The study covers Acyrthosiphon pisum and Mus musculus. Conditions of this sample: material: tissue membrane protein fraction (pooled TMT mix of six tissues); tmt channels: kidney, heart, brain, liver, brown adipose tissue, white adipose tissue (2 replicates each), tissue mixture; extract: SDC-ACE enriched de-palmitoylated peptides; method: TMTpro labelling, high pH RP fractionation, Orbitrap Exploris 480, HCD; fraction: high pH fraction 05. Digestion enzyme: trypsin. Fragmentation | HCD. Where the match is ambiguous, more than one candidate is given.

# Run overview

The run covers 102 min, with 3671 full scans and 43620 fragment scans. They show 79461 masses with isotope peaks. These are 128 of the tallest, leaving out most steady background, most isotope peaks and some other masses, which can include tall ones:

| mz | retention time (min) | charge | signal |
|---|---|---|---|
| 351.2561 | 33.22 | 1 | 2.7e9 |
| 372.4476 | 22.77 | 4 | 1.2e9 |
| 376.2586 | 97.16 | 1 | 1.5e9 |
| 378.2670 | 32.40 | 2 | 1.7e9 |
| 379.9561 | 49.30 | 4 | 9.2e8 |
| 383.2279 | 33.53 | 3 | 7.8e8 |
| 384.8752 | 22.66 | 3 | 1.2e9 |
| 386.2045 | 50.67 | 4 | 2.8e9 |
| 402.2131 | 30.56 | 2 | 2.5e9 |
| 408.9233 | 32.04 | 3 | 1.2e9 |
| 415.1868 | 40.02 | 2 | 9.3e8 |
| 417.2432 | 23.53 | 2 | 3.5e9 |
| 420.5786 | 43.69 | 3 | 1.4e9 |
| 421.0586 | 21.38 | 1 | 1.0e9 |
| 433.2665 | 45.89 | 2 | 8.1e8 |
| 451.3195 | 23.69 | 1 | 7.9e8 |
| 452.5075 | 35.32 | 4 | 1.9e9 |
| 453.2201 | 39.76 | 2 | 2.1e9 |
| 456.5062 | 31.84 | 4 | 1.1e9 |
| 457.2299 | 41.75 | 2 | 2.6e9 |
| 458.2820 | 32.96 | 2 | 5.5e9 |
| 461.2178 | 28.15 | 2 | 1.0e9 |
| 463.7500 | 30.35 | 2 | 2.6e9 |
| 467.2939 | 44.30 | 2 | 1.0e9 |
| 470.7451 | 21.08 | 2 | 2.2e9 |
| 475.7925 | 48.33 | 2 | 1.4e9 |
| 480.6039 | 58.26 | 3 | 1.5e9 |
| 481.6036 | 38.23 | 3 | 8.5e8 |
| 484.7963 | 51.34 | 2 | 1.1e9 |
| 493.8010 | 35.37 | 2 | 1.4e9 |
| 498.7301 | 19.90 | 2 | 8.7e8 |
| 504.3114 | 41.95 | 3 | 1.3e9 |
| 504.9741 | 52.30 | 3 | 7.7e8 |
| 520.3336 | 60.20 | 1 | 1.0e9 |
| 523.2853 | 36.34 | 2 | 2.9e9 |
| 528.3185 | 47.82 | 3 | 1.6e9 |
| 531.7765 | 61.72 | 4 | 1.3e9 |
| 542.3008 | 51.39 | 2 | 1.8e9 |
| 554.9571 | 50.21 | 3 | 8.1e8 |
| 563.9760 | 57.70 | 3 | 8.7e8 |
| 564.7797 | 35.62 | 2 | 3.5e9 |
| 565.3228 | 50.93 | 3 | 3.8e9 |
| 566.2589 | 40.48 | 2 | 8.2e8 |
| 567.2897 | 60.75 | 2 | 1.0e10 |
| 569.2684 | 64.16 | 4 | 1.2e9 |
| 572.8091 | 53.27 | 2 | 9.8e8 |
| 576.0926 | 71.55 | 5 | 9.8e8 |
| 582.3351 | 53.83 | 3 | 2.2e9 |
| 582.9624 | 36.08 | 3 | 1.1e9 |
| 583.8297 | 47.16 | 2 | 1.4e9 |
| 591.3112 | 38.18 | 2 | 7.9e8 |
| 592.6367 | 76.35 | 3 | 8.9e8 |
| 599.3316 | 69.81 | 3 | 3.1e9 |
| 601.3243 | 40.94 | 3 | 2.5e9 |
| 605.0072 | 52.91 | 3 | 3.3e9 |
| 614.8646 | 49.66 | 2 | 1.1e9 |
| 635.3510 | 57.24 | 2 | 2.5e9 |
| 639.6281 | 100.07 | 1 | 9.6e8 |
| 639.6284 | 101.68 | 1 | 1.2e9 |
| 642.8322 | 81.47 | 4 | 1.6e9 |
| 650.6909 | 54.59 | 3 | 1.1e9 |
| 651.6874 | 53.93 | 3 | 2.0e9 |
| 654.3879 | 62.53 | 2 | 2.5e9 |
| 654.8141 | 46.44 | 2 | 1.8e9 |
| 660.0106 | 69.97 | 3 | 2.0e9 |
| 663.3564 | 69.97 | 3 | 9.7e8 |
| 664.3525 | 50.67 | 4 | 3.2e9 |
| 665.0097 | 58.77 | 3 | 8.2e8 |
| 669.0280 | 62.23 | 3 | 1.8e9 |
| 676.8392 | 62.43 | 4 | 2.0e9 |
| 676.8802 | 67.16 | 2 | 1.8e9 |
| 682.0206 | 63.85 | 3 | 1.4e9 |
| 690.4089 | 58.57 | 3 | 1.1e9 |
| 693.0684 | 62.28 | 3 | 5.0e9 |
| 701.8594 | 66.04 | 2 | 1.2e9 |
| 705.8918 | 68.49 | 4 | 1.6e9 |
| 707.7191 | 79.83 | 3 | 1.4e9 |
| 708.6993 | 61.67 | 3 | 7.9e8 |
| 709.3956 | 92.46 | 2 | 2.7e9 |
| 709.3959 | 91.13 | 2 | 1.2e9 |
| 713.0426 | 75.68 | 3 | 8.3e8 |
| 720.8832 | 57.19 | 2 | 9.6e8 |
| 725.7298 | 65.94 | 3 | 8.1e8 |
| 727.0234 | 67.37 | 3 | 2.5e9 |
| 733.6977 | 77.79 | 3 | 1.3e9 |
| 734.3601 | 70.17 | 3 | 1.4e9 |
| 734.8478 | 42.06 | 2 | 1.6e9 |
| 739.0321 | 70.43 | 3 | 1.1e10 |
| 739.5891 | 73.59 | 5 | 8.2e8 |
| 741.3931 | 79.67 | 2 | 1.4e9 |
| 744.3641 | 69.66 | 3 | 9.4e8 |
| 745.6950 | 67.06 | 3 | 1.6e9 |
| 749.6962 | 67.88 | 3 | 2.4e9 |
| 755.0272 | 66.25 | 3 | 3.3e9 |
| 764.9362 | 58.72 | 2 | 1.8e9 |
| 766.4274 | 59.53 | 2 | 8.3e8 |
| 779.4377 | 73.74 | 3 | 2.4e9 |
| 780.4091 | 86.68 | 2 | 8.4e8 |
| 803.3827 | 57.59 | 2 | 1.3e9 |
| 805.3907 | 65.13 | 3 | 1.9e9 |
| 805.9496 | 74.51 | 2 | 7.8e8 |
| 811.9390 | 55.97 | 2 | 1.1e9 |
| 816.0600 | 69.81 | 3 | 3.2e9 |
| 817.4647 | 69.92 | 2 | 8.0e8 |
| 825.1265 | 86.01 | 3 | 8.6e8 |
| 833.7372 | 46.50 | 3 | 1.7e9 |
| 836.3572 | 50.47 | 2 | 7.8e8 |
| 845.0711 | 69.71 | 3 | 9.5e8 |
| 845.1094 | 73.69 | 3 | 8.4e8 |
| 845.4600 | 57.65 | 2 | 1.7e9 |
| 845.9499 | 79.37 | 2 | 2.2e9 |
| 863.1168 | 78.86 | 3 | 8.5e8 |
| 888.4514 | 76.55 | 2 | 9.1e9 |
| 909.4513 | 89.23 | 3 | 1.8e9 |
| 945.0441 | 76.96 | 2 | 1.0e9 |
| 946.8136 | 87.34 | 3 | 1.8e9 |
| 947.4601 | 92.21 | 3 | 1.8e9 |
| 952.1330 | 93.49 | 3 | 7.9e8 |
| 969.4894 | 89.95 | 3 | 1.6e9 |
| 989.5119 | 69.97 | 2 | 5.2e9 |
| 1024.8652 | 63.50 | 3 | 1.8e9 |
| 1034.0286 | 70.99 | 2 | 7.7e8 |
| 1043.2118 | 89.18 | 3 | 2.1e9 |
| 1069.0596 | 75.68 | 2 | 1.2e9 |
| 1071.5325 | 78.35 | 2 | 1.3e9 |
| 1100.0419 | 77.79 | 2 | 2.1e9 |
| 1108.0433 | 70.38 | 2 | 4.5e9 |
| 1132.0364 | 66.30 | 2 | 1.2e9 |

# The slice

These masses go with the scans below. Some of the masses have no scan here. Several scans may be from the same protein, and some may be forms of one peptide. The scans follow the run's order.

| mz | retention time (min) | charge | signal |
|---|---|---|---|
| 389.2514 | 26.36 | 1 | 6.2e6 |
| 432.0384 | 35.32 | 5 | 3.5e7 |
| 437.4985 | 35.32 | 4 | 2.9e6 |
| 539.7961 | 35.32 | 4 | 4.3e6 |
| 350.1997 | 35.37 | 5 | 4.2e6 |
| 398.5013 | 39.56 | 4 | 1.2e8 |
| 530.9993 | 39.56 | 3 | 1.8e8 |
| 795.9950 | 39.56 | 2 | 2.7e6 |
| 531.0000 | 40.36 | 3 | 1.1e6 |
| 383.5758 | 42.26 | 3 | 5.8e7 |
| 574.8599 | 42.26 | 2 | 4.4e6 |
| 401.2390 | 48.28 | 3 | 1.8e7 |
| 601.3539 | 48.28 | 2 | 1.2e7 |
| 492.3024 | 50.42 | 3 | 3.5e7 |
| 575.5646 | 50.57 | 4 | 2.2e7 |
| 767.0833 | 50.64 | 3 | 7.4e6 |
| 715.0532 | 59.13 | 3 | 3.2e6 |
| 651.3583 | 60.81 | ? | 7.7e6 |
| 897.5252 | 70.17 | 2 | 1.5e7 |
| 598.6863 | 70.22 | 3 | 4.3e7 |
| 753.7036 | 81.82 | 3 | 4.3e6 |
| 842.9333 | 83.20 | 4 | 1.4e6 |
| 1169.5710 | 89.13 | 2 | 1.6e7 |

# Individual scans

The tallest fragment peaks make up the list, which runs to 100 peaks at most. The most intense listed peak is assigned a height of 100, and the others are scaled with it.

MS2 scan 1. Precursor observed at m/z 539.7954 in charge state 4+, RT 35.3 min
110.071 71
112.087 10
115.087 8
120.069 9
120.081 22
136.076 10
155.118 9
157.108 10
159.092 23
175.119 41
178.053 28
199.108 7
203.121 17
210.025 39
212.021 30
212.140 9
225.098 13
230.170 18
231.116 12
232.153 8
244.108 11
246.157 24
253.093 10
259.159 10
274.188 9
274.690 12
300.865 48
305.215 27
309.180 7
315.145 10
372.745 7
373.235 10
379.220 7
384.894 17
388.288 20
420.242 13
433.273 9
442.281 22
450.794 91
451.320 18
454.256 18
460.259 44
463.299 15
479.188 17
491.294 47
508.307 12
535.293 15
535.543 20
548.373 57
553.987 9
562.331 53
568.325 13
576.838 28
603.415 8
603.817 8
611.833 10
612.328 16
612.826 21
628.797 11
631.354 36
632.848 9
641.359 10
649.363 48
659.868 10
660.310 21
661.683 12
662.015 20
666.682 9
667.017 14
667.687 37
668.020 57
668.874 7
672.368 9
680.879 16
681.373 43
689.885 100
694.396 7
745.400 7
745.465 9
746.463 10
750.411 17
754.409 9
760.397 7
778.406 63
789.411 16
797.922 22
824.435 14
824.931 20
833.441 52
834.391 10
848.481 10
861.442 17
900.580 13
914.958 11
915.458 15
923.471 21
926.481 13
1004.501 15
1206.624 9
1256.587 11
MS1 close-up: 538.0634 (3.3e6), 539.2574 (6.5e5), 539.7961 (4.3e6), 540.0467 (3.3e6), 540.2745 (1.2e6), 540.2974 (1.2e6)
ID: (tmtpro)-WASEPEHDHRK(tmtpro)R (firm, 99%)
Interpreted peaks: 175.119 (y1) | 900.580 (y4) | 450.794 (y4++) | 300.865 (y4+++) | 508.307 (y5++) | 576.838 (y6++) | 384.894 (y6+++) | 641.359 (y7++) | 689.885 (y8++) | 460.259 (y8+++) | 754.409 (y9++) | 797.922 (y10++) | 833.441 (y11++) | 491.294 (b1) | 562.331 (b2) | 649.363 (b3) | 778.406 (b4) | 1004.501 (b6) | 1256.587 (b8) | 628.797 (b8++) | 157.108 (y1-H2O) | 442.281 (y4-NH3++) | 568.325 (y6-NH3++) | 632.848 (y7-NH3++) | 680.879 (y8-H2O++) | 681.373 (y8-NH3++) | 745.400 (y9-H2O++) | 789.411 (y10-NH3++) | 824.435 (y11-H2O++) | 824.931 (y11-NH3++) | 631.354 (b3-H2O) | 760.397 (b4-H2O) | 463.299 (a1) | 750.411 (a4) | 535.293 (parent-H2O++++) | 535.543 (parent-NH3++++) | 225.098 (int. HD-CO) | 253.093 (int. HD) | 479.188 (int. PEHD) | 110.071 (Imm-H) | 112.087 (Imm-R-NH3) | 159.092 (Imm-W) | 305.215 (whole tag)

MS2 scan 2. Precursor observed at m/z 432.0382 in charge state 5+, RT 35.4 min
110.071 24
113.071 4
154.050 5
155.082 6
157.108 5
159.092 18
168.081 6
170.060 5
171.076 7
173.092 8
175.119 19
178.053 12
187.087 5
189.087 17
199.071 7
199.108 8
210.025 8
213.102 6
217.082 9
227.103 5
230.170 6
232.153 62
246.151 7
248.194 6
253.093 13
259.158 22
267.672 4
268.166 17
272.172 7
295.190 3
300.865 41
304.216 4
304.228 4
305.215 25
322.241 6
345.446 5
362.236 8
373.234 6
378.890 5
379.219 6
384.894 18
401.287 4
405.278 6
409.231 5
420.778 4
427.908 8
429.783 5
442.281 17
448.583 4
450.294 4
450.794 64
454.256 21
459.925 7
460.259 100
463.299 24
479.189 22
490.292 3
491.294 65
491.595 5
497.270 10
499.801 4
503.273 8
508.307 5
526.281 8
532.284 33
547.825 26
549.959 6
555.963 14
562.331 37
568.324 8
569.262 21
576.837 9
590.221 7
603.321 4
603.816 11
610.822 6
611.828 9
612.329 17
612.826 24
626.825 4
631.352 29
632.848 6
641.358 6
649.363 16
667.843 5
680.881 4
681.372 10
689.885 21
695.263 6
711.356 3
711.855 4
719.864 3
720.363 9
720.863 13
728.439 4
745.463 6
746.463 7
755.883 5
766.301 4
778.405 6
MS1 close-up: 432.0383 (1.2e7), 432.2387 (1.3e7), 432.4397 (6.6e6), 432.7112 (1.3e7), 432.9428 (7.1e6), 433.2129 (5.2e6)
The same neutral mass as scan 1, at another charge and at about the same time. Shared peaks include scan 1's y4++, y4+++, y5++, y6++, y6+++, y7++, y8++ and y8+++.
ID: (tmtpro)-WASEPEHDHRK(tmtpro)R (firm, 99%)
Interpreted peaks: 175.119 (y1) | 304.216 (y2++) | 450.794 (y4++) | 300.865 (y4+++) | 508.307 (y5++) | 576.837 (y6++) | 384.894 (y6+++) | 641.358 (y7++) | 427.908 (y7+++) | 689.885 (y8++) | 460.259 (y8+++) | 503.273 (y9+++) | 532.284 (y10+++) | 555.963 (y11+++) | 491.294 (b1) | 562.331 (b2) | 649.363 (b3) | 778.405 (b4) | 157.108 (y1-H2O) | 442.281 (y4-NH3++) | 568.324 (y6-NH3++) | 632.848 (y7-NH3++) | 680.881 (y8-H2O++) | 681.372 (y8-NH3++) | 631.352 (b3-H2O) | 463.299 (a1) | 189.087 (int. SE-CO) | 199.071 (int. SE-H2O) | 199.108 (int. EP-CO) | 217.082 (int. SE) | 227.103 (int. EP) | 253.093 (int. HD) | 479.189 (int. PEHD) | 110.071 (Imm-H) | 159.092 (Imm-W) | 305.215 (whole tag)

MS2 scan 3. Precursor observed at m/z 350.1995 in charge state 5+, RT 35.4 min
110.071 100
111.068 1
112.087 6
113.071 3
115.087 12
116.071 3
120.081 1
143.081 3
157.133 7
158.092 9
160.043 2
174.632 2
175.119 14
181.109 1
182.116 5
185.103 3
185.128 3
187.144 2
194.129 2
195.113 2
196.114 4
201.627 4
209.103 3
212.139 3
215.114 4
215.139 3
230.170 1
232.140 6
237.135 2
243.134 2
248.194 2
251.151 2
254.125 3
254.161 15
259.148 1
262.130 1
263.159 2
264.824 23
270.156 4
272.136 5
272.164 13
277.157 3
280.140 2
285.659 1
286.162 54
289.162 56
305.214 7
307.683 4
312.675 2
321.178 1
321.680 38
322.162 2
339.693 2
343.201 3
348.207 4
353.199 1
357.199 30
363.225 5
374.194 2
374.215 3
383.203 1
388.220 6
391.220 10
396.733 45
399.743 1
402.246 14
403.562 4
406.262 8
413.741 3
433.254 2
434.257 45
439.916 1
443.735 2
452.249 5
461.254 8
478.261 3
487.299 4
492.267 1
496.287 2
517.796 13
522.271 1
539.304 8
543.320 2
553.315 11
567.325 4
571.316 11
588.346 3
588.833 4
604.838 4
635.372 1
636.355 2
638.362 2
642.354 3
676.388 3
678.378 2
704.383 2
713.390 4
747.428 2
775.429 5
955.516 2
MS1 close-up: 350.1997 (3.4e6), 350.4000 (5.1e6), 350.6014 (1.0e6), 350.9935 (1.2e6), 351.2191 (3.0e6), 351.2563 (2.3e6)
ID: (tmtpro)-EHAALEPRHLGGR (firm, 99%)
Interpreted peaks: 175.119 (y1) | 232.140 (y2) | 289.162 (y3) | 402.246 (y4) | 201.627 (y4++) | 539.304 (y5) | 270.156 (y5++) | 348.207 (y6++) | 396.733 (y7++) | 264.824 (y7+++) | 461.254 (y8++) | 517.796 (y9++) | 553.315 (y10++) | 588.833 (y11++) | 434.257 (b1) | 571.316 (b2) | 286.162 (b2++) | 642.354 (b3) | 321.680 (b3++) | 713.390 (b4) | 357.199 (b4++) | 413.741 (b5++) | 955.516 (b6) | 478.261 (b6++) | 604.838 (b8++) | 403.562 (b8+++) | 158.092 (y1-NH3) | 215.114 (y2-NH3) | 272.136 (y3-NH3) | 678.378 (y6-NH3) | 339.693 (y6-NH3++) | 775.429 (y7-NH3) | 388.220 (y7-NH3++) | 452.249 (y8-H2O++) | 277.157 (b2-H2O++) | 312.675 (b3-H2O++) | 406.262 (a1) | 543.320 (a2) | 115.087 (int. AA-CO) | 143.081 (int. AA) | 157.133 (int. AL-CO) | 181.109 (int. HA-CO) | 185.128 (int. AL) | 209.103 (int. HA) | 215.139 (int. LE-CO) | 243.134 (int. LE) | 251.151 (int. HL) | 254.161 (int. PR) | 280.140 (int. HAA) | 383.203 (int. EPR) | 391.220 (int. PRH) | 496.287 (int. LEPR) | 110.071 (Imm-H) | 112.087 (Imm-R-NH3) | 305.214 (whole tag)

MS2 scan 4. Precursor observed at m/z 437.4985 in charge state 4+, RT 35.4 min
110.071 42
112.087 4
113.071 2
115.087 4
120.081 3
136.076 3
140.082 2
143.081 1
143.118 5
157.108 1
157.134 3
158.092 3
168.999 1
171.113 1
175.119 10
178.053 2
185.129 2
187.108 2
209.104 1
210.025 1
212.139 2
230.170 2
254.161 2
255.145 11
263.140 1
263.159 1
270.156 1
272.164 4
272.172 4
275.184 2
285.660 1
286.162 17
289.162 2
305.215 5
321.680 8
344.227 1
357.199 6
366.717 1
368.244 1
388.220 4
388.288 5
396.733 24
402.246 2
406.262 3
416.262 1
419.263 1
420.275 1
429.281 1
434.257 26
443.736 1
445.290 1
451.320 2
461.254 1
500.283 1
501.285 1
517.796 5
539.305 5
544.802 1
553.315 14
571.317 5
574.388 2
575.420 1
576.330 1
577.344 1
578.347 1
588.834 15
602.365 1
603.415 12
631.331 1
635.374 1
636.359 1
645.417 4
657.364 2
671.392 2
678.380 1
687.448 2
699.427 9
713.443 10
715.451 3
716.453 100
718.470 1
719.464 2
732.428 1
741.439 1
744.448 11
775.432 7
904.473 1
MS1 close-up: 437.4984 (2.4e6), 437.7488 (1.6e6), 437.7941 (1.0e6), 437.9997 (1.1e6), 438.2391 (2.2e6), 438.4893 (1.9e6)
The same neutral mass as scan 3, at another charge and at about the same time. The peaks in common include that scan's y4, y5, y5++, y7++, y8++, y9++, y10++ and y11++.
ID: (tmtpro)-EHAALEPRHLGGR (firm, 99%)
Interpreted peaks: 175.119 (y1) | 289.162 (y3) | 402.246 (y4) | 539.305 (y5) | 270.156 (y5++) | 396.733 (y7++) | 461.254 (y8++) | 517.796 (y9++) | 553.315 (y10++) | 588.834 (y11++) | 657.364 (y12++) | 434.257 (b1) | 571.317 (b2) | 286.162 (b2++) | 321.680 (b3++) | 357.199 (b4++) | 157.108 (y1-H2O) | 158.092 (y1-NH3) | 678.380 (y6-NH3) | 775.432 (y7-NH3) | 388.220 (y7-NH3++) | 904.473 (y8-NH3) | 544.802 (y10-NH3++) | 406.262 (a1) | 115.087 (int. AA-CO) | 143.081 (int. AA) | 143.118 (int. LG-CO) | 157.134 (int. AL-CO) | 171.113 (int. LG) | 185.129 (int. AL) | 209.104 (int. HA) | 254.161 (int. PR) | 110.071 (Imm-H) | 112.087 (Imm-R-NH3) | 305.215 (whole tag)

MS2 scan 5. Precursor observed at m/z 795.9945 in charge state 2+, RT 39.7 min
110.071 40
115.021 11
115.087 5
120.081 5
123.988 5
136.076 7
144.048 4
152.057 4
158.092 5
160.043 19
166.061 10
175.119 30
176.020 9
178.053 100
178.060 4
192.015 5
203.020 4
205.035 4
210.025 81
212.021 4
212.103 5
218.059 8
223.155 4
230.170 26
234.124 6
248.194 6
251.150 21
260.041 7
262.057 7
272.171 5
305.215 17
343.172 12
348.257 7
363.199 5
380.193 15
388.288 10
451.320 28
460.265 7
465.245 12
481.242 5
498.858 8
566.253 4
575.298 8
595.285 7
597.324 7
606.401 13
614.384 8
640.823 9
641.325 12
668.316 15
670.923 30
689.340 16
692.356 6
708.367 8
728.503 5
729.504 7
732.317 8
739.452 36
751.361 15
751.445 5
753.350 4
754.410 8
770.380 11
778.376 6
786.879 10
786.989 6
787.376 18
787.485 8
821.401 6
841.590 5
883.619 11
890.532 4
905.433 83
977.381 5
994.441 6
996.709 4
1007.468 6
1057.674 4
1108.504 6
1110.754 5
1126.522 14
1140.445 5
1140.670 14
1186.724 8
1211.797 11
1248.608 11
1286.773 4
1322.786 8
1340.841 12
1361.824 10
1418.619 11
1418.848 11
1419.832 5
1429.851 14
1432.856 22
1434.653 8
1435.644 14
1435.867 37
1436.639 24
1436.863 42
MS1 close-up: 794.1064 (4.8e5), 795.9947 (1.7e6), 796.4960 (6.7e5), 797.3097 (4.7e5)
ID: IHETNLK(tmtpro)K(tmtpro) (firm, 99%)
Interpreted peaks: 451.320 (y1) | 883.619 (y2) | 996.709 (y3) | 1110.754 (y4) | 1211.797 (y5) | 606.401 (y5++) | 1340.841 (y6) | 670.923 (y6++) | 739.452 (y7++) | 251.150 (b2) | 380.193 (b3) | 481.242 (b4) | 595.285 (b5) | 708.367 (b6) | 1140.670 (b7) | 223.155 (a2) | 786.989 (parent-H2O++) | 787.485 (parent-NH3++) | 110.071 (Imm-H) | 305.215 (whole tag)

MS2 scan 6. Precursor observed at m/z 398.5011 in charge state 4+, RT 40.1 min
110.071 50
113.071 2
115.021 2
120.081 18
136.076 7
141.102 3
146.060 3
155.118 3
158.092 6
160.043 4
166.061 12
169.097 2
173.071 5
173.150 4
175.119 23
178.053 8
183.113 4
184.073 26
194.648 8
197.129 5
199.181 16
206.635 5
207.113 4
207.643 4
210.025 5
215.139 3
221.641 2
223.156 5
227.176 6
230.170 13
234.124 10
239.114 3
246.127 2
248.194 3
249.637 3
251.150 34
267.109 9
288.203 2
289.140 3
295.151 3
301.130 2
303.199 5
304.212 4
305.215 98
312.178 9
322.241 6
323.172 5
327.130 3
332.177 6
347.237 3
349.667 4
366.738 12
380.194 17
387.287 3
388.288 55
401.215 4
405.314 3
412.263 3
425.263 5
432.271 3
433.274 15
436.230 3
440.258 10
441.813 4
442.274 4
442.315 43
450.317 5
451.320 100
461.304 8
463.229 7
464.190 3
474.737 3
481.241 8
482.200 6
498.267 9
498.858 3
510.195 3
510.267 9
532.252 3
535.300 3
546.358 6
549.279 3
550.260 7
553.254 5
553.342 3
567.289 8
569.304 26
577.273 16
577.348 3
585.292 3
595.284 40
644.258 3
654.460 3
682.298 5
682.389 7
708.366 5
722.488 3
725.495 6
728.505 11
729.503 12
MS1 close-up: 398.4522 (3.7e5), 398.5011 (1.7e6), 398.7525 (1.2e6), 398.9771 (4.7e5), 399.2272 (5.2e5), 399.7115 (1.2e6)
Same neutral mass as scan 5, in a different charge state and at about the same time. Shared peaks include scan 5's b2, b3, b4, b5, b6 and y1.
ID: IHETNLK(tmtpro)K(tmtpro) (firm, 99%)
Interpreted peaks: 451.320 (y1) | 442.315 (y2++) | 498.858 (y3++) | 251.150 (b2) | 380.194 (b3) | 481.241 (b4) | 595.284 (b5) | 708.366 (b6) | 463.229 (b4-H2O) | 577.273 (b5-H2O) | 289.140 (b5-H2O++) | 223.156 (a2) | 567.289 (a5) | 482.200 (int. HETN) | 110.071 (Imm-H) | 305.215 (whole tag)

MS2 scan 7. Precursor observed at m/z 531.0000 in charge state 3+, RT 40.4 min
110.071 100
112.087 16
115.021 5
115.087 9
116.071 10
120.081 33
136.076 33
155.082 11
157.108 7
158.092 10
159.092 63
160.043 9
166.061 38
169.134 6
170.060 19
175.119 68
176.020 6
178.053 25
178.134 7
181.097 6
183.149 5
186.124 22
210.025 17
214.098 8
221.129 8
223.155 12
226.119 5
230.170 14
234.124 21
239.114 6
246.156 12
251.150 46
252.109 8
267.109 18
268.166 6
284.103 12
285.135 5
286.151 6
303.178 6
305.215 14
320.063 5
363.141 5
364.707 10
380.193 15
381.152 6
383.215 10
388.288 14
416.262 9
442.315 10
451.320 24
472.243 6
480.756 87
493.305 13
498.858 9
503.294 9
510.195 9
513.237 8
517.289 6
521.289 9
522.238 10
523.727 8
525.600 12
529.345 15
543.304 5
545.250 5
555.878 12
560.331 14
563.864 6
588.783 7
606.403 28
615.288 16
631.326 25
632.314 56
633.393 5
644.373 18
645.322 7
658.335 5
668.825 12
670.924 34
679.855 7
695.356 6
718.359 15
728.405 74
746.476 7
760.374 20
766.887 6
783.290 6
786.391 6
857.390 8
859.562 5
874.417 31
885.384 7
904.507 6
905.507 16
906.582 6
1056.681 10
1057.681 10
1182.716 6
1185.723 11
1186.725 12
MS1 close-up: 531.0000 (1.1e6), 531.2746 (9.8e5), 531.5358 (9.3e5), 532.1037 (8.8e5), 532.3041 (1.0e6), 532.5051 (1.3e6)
The same neutral mass as scan 6, at another charge and at about the same time. Shared peaks include scan 6's b2, b3, y1, y2++ and y3++.
ID: IHETNLK(tmtpro)K(tmtpro) (good, 95%)
Interpreted peaks: 451.320 (y1) | 442.315 (y2++) | 498.858 (y3++) | 555.878 (y4++) | 606.403 (y5++) | 670.924 (y6++) | 493.305 (y7+++) | 251.150 (b2) | 380.193 (b3) | 223.155 (a2) | 110.071 (Imm-H) | 305.215 (whole tag)

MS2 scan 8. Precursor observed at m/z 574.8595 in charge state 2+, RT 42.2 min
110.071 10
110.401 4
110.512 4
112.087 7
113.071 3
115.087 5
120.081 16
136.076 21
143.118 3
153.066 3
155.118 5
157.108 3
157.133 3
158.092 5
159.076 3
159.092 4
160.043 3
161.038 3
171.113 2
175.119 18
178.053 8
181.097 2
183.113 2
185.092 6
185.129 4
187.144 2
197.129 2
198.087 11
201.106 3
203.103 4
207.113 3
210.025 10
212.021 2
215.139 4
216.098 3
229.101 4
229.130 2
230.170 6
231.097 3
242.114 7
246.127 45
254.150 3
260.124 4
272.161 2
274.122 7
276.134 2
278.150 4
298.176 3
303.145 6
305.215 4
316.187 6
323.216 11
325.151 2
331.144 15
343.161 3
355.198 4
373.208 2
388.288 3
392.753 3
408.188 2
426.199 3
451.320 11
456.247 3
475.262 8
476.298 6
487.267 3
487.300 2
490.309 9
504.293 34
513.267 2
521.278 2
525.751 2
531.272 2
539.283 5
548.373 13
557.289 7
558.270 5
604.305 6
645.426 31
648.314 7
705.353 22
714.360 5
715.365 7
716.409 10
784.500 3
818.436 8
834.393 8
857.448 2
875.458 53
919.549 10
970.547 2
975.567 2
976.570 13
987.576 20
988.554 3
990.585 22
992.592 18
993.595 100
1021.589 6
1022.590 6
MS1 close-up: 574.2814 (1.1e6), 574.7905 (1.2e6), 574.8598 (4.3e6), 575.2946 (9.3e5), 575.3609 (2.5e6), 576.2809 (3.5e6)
ID: LAYRPPK(tmtpro) (good, 90%)
Interpreted peaks: 451.320 (y1) | 548.373 (y2) | 645.426 (y3) | 185.129 (b2) | 504.293 (b4) | 784.500 (y4-NH3) | 392.753 (y4-NH3++) | 487.267 (b4-NH3) | 157.133 (a2) | 476.298 (a4) | 112.087 (Imm-R-NH3) | 136.076 (Imm-Y) | 305.215 (whole tag)

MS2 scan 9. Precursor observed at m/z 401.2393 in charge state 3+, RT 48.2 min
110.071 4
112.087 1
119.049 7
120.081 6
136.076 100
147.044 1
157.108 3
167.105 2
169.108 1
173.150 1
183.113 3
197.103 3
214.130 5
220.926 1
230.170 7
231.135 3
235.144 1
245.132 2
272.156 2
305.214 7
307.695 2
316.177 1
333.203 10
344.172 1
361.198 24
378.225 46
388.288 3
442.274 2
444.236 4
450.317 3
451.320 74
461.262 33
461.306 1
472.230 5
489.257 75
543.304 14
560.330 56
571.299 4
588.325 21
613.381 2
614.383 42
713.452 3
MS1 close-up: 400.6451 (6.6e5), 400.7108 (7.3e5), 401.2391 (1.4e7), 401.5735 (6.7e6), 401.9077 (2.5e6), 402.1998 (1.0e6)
ID: RGFQVYK(tmtpro) (firm, 98%)
Interpreted peaks: 451.320 (y1) | 614.383 (y2) | 307.695 (y2++) | 713.452 (y3) | 214.130 (b2) | 361.198 (b3) | 489.257 (b4) | 245.132 (b4++) | 588.325 (b5) | 197.103 (b2-NH3) | 344.172 (b3-NH3) | 472.230 (b4-NH3) | 571.299 (b5-NH3) | 333.203 (a3) | 461.262 (a4) | 560.330 (a5) | 112.087 (Imm-R-NH3) | 120.081 (Imm-F) | 136.076 (Imm-Y) | 305.214 (whole tag)

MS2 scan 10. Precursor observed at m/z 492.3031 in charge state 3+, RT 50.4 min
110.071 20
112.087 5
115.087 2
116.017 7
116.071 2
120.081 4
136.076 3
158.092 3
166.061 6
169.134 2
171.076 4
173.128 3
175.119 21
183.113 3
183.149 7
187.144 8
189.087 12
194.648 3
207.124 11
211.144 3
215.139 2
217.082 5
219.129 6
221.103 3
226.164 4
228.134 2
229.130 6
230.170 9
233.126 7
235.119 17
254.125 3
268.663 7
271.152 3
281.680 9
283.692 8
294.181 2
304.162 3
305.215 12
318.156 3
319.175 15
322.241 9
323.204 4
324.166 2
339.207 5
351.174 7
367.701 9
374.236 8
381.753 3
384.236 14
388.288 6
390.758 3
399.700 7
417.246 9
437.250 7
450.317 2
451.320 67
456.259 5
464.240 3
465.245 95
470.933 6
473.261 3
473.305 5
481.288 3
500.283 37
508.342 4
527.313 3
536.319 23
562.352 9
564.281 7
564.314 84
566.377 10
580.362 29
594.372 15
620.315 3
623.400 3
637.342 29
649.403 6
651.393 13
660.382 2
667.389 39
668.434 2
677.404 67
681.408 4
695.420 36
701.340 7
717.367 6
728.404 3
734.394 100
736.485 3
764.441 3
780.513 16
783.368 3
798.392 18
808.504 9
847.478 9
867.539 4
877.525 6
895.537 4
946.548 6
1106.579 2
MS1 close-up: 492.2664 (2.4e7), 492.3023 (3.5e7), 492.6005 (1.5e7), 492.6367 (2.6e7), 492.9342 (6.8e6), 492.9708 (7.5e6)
ID: LNRPLTLSEK(tmtpro) (firm, 99%)
Interpreted peaks: 451.320 (y1) | 226.164 (y1++) | 580.362 (y2) | 667.389 (y3) | 681.408 (y9++) | 228.134 (b2) | 384.236 (b3) | 481.288 (b4) | 594.372 (b5) | 695.420 (b6) | 808.504 (b7) | 895.537 (b8) | 562.352 (y2-H2O) | 281.680 (y2-H2O++) | 677.404 (b6-H2O) | 339.207 (b6-H2O++) | 877.525 (b8-H2O) | 566.377 (a5) | 780.513 (a7) | 867.539 (a8) | 112.087 (Imm-R-NH3) | 305.215 (whole tag)

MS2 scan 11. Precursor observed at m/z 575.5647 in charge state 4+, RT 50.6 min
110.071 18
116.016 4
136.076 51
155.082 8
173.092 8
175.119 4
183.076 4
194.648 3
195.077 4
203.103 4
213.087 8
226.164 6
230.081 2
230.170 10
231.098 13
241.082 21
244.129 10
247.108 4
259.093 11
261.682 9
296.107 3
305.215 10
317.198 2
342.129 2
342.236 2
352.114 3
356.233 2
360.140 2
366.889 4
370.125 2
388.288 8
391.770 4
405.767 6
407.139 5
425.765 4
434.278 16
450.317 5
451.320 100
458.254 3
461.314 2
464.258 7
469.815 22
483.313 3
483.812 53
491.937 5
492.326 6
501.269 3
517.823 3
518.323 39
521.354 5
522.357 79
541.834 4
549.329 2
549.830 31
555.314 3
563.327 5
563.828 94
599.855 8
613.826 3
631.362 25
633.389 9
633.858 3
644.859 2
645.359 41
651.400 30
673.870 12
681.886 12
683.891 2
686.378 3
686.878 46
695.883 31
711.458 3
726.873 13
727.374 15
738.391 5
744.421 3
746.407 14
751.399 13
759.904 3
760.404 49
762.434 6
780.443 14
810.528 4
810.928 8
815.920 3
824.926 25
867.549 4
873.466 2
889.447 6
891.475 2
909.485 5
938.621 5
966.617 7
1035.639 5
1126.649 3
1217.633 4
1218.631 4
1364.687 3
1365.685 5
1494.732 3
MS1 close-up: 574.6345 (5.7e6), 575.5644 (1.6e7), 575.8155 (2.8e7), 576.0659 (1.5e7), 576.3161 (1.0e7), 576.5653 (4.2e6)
ID: (tmtpro)-RHLVGVC(cam)YTEEEAK(tmtpro) (firm, 99%)
Interpreted peaks: 451.320 (y1) | 226.164 (y1++) | 522.357 (y2) | 261.682 (y2++) | 651.400 (y3) | 780.443 (y4) | 909.485 (y5) | 461.314 (b1) | 711.458 (b3) | 356.233 (b3++) | 810.528 (b4) | 405.767 (b4++) | 867.549 (b5) | 434.278 (b5++) | 966.617 (b6) | 483.812 (b6++) | 1126.649 (b7) | 563.828 (b7++) | 645.359 (b8++) | 695.883 (b9++) | 464.258 (b9+++) | 760.404 (b10++) | 824.926 (b11++) | 889.447 (b12++) | 633.389 (y3-H2O) | 317.198 (y3-H2O++) | 762.434 (y4-H2O) | 891.475 (y5-H2O) | 425.765 (b5-NH3++) | 555.314 (b7-NH3++) | 686.878 (b9-H2O++) | 751.399 (b10-H2O++) | 815.920 (b11-H2O++) | 938.621 (a6) | 203.103 (int. TE-CO) | 213.087 (int. TE-H2O) | 231.098 (int. TE) | 241.082 (int. EE-H2O) | 259.093 (int. EE) | 342.129 (int. TEE-H2O) | 360.140 (int. TEE) | 110.071 (Imm-H) | 136.076 (Imm-Y) | 305.215 (whole tag)

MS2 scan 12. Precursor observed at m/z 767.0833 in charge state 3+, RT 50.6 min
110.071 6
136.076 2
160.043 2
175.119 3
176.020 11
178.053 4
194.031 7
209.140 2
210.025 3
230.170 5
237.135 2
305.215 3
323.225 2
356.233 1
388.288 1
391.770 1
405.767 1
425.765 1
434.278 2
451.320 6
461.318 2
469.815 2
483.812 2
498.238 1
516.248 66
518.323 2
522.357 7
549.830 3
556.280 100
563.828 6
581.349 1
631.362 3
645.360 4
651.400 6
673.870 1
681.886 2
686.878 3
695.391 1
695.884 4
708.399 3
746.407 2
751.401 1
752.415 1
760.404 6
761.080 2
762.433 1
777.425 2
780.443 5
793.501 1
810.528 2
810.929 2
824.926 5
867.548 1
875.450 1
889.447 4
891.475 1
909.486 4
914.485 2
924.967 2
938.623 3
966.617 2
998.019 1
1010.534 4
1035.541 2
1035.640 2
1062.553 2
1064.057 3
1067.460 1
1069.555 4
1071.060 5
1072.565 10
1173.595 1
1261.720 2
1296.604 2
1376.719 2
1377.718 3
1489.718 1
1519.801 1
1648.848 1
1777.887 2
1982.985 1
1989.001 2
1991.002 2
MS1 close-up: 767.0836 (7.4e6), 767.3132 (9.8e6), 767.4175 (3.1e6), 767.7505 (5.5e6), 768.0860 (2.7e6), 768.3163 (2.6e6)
Same neutral mass as scan 11, at another charge and at about the same time. The peaks in common include scan 11's b10++, b11++, b12++, y1, y2, y3, y4 and y5.
ID: (tmtpro)-RHLVGVC(cam)YTEEEAK(tmtpro) (firm, 99%)
Interpreted peaks: 451.320 (y1) | 522.357 (y2) | 651.400 (y3) | 780.443 (y4) | 909.486 (y5) | 1010.534 (y6) | 1173.595 (y7) | 1489.718 (y10) | 461.318 (b1) | 356.233 (b3++) | 810.528 (b4) | 405.767 (b4++) | 867.548 (b5) | 434.278 (b5++) | 966.617 (b6) | 483.812 (b6++) | 563.828 (b7++) | 645.360 (b8++) | 695.884 (b9++) | 1519.801 (b10) | 760.404 (b10++) | 1648.848 (b11) | 824.926 (b11++) | 1777.887 (b12) | 889.447 (b12++) | 924.967 (b13++) | 762.433 (y4-H2O) | 891.475 (y5-H2O) | 581.349 (b2-NH3) | 793.501 (b4-NH3) | 425.765 (b5-NH3++) | 686.878 (b9-H2O++) | 751.401 (b10-H2O++) | 938.623 (a6) | 761.080 (parent-H2O+++) | 110.071 (Imm-H) | 136.076 (Imm-Y) | 305.215 (whole tag)

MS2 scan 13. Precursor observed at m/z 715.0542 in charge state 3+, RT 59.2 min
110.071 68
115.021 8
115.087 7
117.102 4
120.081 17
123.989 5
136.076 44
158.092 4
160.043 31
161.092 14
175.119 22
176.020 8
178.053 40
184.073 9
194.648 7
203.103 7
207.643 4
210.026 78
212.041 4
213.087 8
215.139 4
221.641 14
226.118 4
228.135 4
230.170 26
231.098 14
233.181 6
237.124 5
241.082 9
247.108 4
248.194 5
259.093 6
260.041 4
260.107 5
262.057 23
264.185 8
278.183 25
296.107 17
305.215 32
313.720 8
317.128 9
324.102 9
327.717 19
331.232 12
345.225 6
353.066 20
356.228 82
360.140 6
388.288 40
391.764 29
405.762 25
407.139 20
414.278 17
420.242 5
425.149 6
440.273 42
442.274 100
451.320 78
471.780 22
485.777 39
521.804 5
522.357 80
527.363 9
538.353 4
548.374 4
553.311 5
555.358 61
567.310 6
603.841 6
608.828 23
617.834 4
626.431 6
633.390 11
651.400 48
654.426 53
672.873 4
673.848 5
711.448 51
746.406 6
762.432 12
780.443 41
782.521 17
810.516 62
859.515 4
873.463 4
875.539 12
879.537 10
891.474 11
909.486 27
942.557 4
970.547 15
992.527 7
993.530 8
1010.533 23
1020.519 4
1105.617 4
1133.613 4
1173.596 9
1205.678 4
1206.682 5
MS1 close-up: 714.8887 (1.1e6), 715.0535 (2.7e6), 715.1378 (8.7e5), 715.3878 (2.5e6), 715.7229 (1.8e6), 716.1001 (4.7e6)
Against scan 12, the neutral mass is about 156.09 Da lighter. Recurring here: scan 12's y1, y2, y3, y4, y5, y6 and y7. Moved by the same mass, divided by the ion's charge: scan 12's b3++ to 278.183 (b2++ here), b4 to 654.426 (b3 here), b4++ to 327.717 (b3++ here), b5 to 711.448 (b4 here), b5++ to 356.228 (b4++ here).
ID: (tmtpro)-HLVGVC(cam)YTEEEAK(tmtpro) (firm, 99%)
Interpreted peaks: 451.320 (y1) | 522.357 (y2) | 651.400 (y3) | 780.443 (y4) | 909.486 (y5) | 1010.533 (y6) | 1173.596 (y7) | 442.274 (b1) | 221.641 (b1++) | 555.358 (b2) | 278.183 (b2++) | 654.426 (b3) | 327.717 (b3++) | 711.448 (b4) | 356.228 (b4++) | 810.516 (b5) | 405.762 (b5++) | 970.547 (b6) | 485.777 (b6++) | 1133.613 (b7) | 567.310 (b7++) | 617.834 (b8++) | 633.390 (y3-H2O) | 762.432 (y4-H2O) | 891.474 (y5-H2O) | 992.527 (y6-H2O) | 608.828 (b8-H2O++) | 414.278 (a1) | 527.363 (a2) | 626.431 (a3) | 782.521 (a5) | 942.557 (a6) | 1105.617 (a7) | 203.103 (int. TE-CO) | 213.087 (int. TE-H2O) | 231.098 (int. TE) | 241.082 (int. EE-H2O) | 259.093 (int. EE) | 260.107 (int. VC(cam)) | 296.107 (int. C(cam)Y-CO) | 317.128 (int. GVC(cam)) | 324.102 (int. C(cam)Y) | 360.140 (int. TEE) | 407.139 (int. C(cam)YT-H2O) | 425.149 (int. C(cam)YT) | 110.071 (Imm-H) | 136.076 (Imm-Y) | 305.215 (whole tag) | 993.530 (y6-H2O isotope)

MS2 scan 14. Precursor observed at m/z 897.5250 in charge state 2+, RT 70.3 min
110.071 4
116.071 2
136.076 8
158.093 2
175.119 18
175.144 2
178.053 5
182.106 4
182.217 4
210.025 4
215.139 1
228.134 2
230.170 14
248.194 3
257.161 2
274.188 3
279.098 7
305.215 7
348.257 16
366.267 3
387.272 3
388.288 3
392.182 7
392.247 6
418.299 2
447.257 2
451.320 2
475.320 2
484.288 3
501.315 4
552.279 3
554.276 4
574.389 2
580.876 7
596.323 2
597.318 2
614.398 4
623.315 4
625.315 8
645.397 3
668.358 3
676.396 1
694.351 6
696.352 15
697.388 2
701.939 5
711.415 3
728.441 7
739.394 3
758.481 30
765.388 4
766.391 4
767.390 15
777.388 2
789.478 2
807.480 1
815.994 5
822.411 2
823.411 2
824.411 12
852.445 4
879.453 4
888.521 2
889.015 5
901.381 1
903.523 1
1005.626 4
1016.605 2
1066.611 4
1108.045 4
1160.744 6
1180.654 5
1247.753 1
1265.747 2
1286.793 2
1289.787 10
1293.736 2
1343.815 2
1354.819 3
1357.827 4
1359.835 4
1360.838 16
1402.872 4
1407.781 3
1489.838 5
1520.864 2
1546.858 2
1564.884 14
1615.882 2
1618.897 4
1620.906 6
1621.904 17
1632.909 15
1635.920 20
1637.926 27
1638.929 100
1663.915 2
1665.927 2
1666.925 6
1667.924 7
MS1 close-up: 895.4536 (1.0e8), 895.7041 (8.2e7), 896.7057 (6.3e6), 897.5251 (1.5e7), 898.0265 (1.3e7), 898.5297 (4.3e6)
ID: YDLLEK(tmtpro)NINIVR (firm, 99%)
Interpreted peaks: 175.119 (y1) | 274.188 (y2) | 387.272 (y3) | 501.315 (y4) | 614.398 (y5) | 728.441 (y6) | 1160.744 (y7) | 580.876 (y7++) | 1289.787 (y8) | 645.397 (y8++) | 1402.872 (y9) | 701.939 (y9++) | 758.481 (y10++) | 815.994 (y11++) | 279.098 (b2) | 392.182 (b3) | 1066.611 (b6) | 1180.654 (b7) | 1293.736 (b8) | 1407.781 (b9) | 1520.864 (b10) | 158.093 (y1-NH3) | 257.161 (y2-NH3) | 484.288 (y4-NH3) | 711.415 (y6-NH3) | 807.480 (y11-NH3++) | 1265.747 (a8) | 888.521 (parent-H2O++) | 889.015 (parent-NH3++) | 676.396 (int. EK(tmtpro)N) | 789.478 (int. LEK(tmtpro)N) | 136.076 (Imm-Y) | 305.215 (whole tag)

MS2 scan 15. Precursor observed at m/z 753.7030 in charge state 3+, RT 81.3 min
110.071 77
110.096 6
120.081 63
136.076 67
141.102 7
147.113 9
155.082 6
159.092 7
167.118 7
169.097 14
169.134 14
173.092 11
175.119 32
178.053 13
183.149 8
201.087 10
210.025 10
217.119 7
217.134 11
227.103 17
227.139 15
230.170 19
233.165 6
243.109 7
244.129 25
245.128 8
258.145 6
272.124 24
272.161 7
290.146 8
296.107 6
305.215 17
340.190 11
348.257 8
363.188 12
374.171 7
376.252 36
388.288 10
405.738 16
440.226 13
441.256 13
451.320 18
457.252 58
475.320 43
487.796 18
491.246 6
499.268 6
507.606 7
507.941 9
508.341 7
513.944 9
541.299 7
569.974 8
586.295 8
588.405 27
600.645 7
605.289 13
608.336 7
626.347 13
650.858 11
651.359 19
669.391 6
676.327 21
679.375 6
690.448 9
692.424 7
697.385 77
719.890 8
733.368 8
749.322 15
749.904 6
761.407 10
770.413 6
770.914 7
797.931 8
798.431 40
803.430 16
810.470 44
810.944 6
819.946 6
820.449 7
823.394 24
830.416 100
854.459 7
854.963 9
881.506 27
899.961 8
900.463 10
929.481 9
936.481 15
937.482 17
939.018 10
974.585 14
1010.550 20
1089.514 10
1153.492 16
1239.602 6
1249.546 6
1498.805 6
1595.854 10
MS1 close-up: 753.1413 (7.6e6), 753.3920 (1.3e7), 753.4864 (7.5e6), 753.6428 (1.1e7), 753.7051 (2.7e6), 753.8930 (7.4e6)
ID: (tmtpro)-SFSALAEC(cam)C(cam)VPFEPGQR (firm, 99%)
Interpreted peaks: 175.119 (y1) | 457.252 (y4) | 586.295 (y5) | 733.368 (y6) | 830.416 (y7) | 929.481 (y8) | 1089.514 (y9) | 1249.546 (y10) | 626.347 (b3) | 697.385 (b4) | 810.470 (b5) | 881.506 (b6) | 1010.550 (b7) | 440.226 (y4-NH3) | 608.336 (b3-H2O) | 679.375 (b4-H2O) | 669.391 (a4) | 272.161 (int. SAL) | 374.171 (int. PFE) | 120.081 (Imm-F) | 305.215 (whole tag)

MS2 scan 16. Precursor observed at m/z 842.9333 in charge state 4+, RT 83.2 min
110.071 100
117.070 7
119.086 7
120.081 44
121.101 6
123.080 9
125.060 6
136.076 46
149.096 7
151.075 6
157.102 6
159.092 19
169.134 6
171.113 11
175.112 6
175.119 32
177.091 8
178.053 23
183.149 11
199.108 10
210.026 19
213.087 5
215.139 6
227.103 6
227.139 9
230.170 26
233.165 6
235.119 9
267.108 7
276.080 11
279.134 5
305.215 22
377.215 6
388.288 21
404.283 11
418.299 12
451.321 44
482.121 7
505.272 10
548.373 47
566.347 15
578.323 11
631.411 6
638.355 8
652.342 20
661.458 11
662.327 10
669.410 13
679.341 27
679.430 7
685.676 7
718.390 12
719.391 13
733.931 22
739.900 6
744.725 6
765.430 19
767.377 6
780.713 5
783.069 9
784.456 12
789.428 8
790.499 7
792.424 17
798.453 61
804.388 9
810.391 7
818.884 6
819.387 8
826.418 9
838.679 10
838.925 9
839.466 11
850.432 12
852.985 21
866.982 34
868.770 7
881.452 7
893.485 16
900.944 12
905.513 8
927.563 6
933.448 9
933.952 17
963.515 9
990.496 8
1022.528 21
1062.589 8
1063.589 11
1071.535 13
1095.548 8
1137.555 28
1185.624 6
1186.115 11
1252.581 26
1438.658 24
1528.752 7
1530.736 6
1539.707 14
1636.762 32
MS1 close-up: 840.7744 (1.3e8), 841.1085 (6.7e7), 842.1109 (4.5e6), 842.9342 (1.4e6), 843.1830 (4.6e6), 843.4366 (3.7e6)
ID: (tmtpro)-VC(cam)DLLK(tmtpro)EEHPTWDDEQLFQTTR (firm, 99%)
Interpreted peaks: 175.119 (y1) | 377.215 (y3) | 505.272 (y4) | 652.342 (y5) | 765.430 (y6) | 893.485 (y7) | 1022.528 (y8) | 1137.555 (y9) | 1252.581 (y10) | 1438.658 (y11) | 1539.707 (y12) | 1636.762 (y13) | 818.884 (y13++) | 404.283 (b1) | 679.341 (b3) | 792.424 (b4) | 905.513 (b5) | 669.410 (b6++) | 733.931 (b7++) | 798.453 (b8++) | 866.982 (b9++) | 578.323 (b9+++) | 744.725 (b13+++) | 783.069 (b14+++) | 868.770 (b16+++) | 838.679 (parent-NH3++++) | 171.113 (int. PT-CO) | 199.108 (int. PT) | 235.119 (int. HP) | 267.108 (int. EH) | 110.071 (Imm-H) | 120.081 (Imm-F) | 159.092 (Imm-W) | 305.215 (whole tag) | 819.387 (y13++ isotope) | 838.925 (parent-NH3++++ isotope)

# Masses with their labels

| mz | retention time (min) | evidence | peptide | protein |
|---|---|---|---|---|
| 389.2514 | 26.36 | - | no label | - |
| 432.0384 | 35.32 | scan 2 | (tmtpro)-WASEPEHDHRK(tmtpro)R | Cyc1 |
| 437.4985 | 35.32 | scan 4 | (tmtpro)-EHAALEPRHLGGR | Aco2 |
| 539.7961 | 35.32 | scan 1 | (tmtpro)-WASEPEHDHRK(tmtpro)R | Cyc1 |
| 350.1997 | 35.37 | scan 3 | (tmtpro)-EHAALEPRHLGGR | Aco2 |
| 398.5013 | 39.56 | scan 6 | IHETNLK(tmtpro)K(tmtpro) | Aco2 |
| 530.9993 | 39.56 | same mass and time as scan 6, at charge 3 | IHETNLK(tmtpro)K(tmtpro) | Aco2 |
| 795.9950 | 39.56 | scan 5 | IHETNLK(tmtpro)K(tmtpro) | Aco2 |
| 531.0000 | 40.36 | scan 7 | IHETNLK(tmtpro)K(tmtpro) | Aco2 |
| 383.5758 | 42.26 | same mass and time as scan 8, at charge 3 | LAYRPPK(tmtpro) | Cyc1 |
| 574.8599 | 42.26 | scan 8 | LAYRPPK(tmtpro) | Cyc1 |
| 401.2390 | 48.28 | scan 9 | RGFQVYK(tmtpro) | Cyc1 |
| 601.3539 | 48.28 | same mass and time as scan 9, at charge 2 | RGFQVYK(tmtpro) | Cyc1 |
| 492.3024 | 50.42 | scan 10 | LNRPLTLSEK(tmtpro) | Aco2 |
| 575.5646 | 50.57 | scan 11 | (tmtpro)-RHLVGVC(cam)YTEEEAK(tmtpro) | Cyc1 |
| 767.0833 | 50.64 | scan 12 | (tmtpro)-RHLVGVC(cam)YTEEEAK(tmtpro) | Cyc1 |
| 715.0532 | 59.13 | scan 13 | (tmtpro)-HLVGVC(cam)YTEEEAK(tmtpro) | Cyc1 |
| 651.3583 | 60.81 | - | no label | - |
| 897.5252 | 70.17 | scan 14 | YDLLEK(tmtpro)NINIVR | Aco2 |
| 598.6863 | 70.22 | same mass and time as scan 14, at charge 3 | YDLLEK(tmtpro)NINIVR | Aco2 |
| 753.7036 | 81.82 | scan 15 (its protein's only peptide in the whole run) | (tmtpro)-SFSALAEC(cam)C(cam)VPFEPGQR | Gmip (rests on one peptide) |
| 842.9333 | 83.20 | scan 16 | (tmtpro)-VC(cam)DLLK(tmtpro)EEHPTWDDEQLFQTTR | Ptgs1 |
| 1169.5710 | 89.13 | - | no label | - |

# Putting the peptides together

- Scans 1, 2, 8, 9, 11, 12 and 13: 5 peptides of Cytochrome c1, heme protein, mitochondrial (Cyc1, Q9D0M3). These scans cover residues 112-118, 133-146, 276-287 and 319-325 of its 325 residues.
- Scans 3, 4, 5, 6, 7, 10 and 14: 4 peptides of Aconitate hydratase, mitochondrial (Aco2, Q99KI0). These scans cover residues 45-56, 59-68, 672-684 and 694-701 of its 780 residues.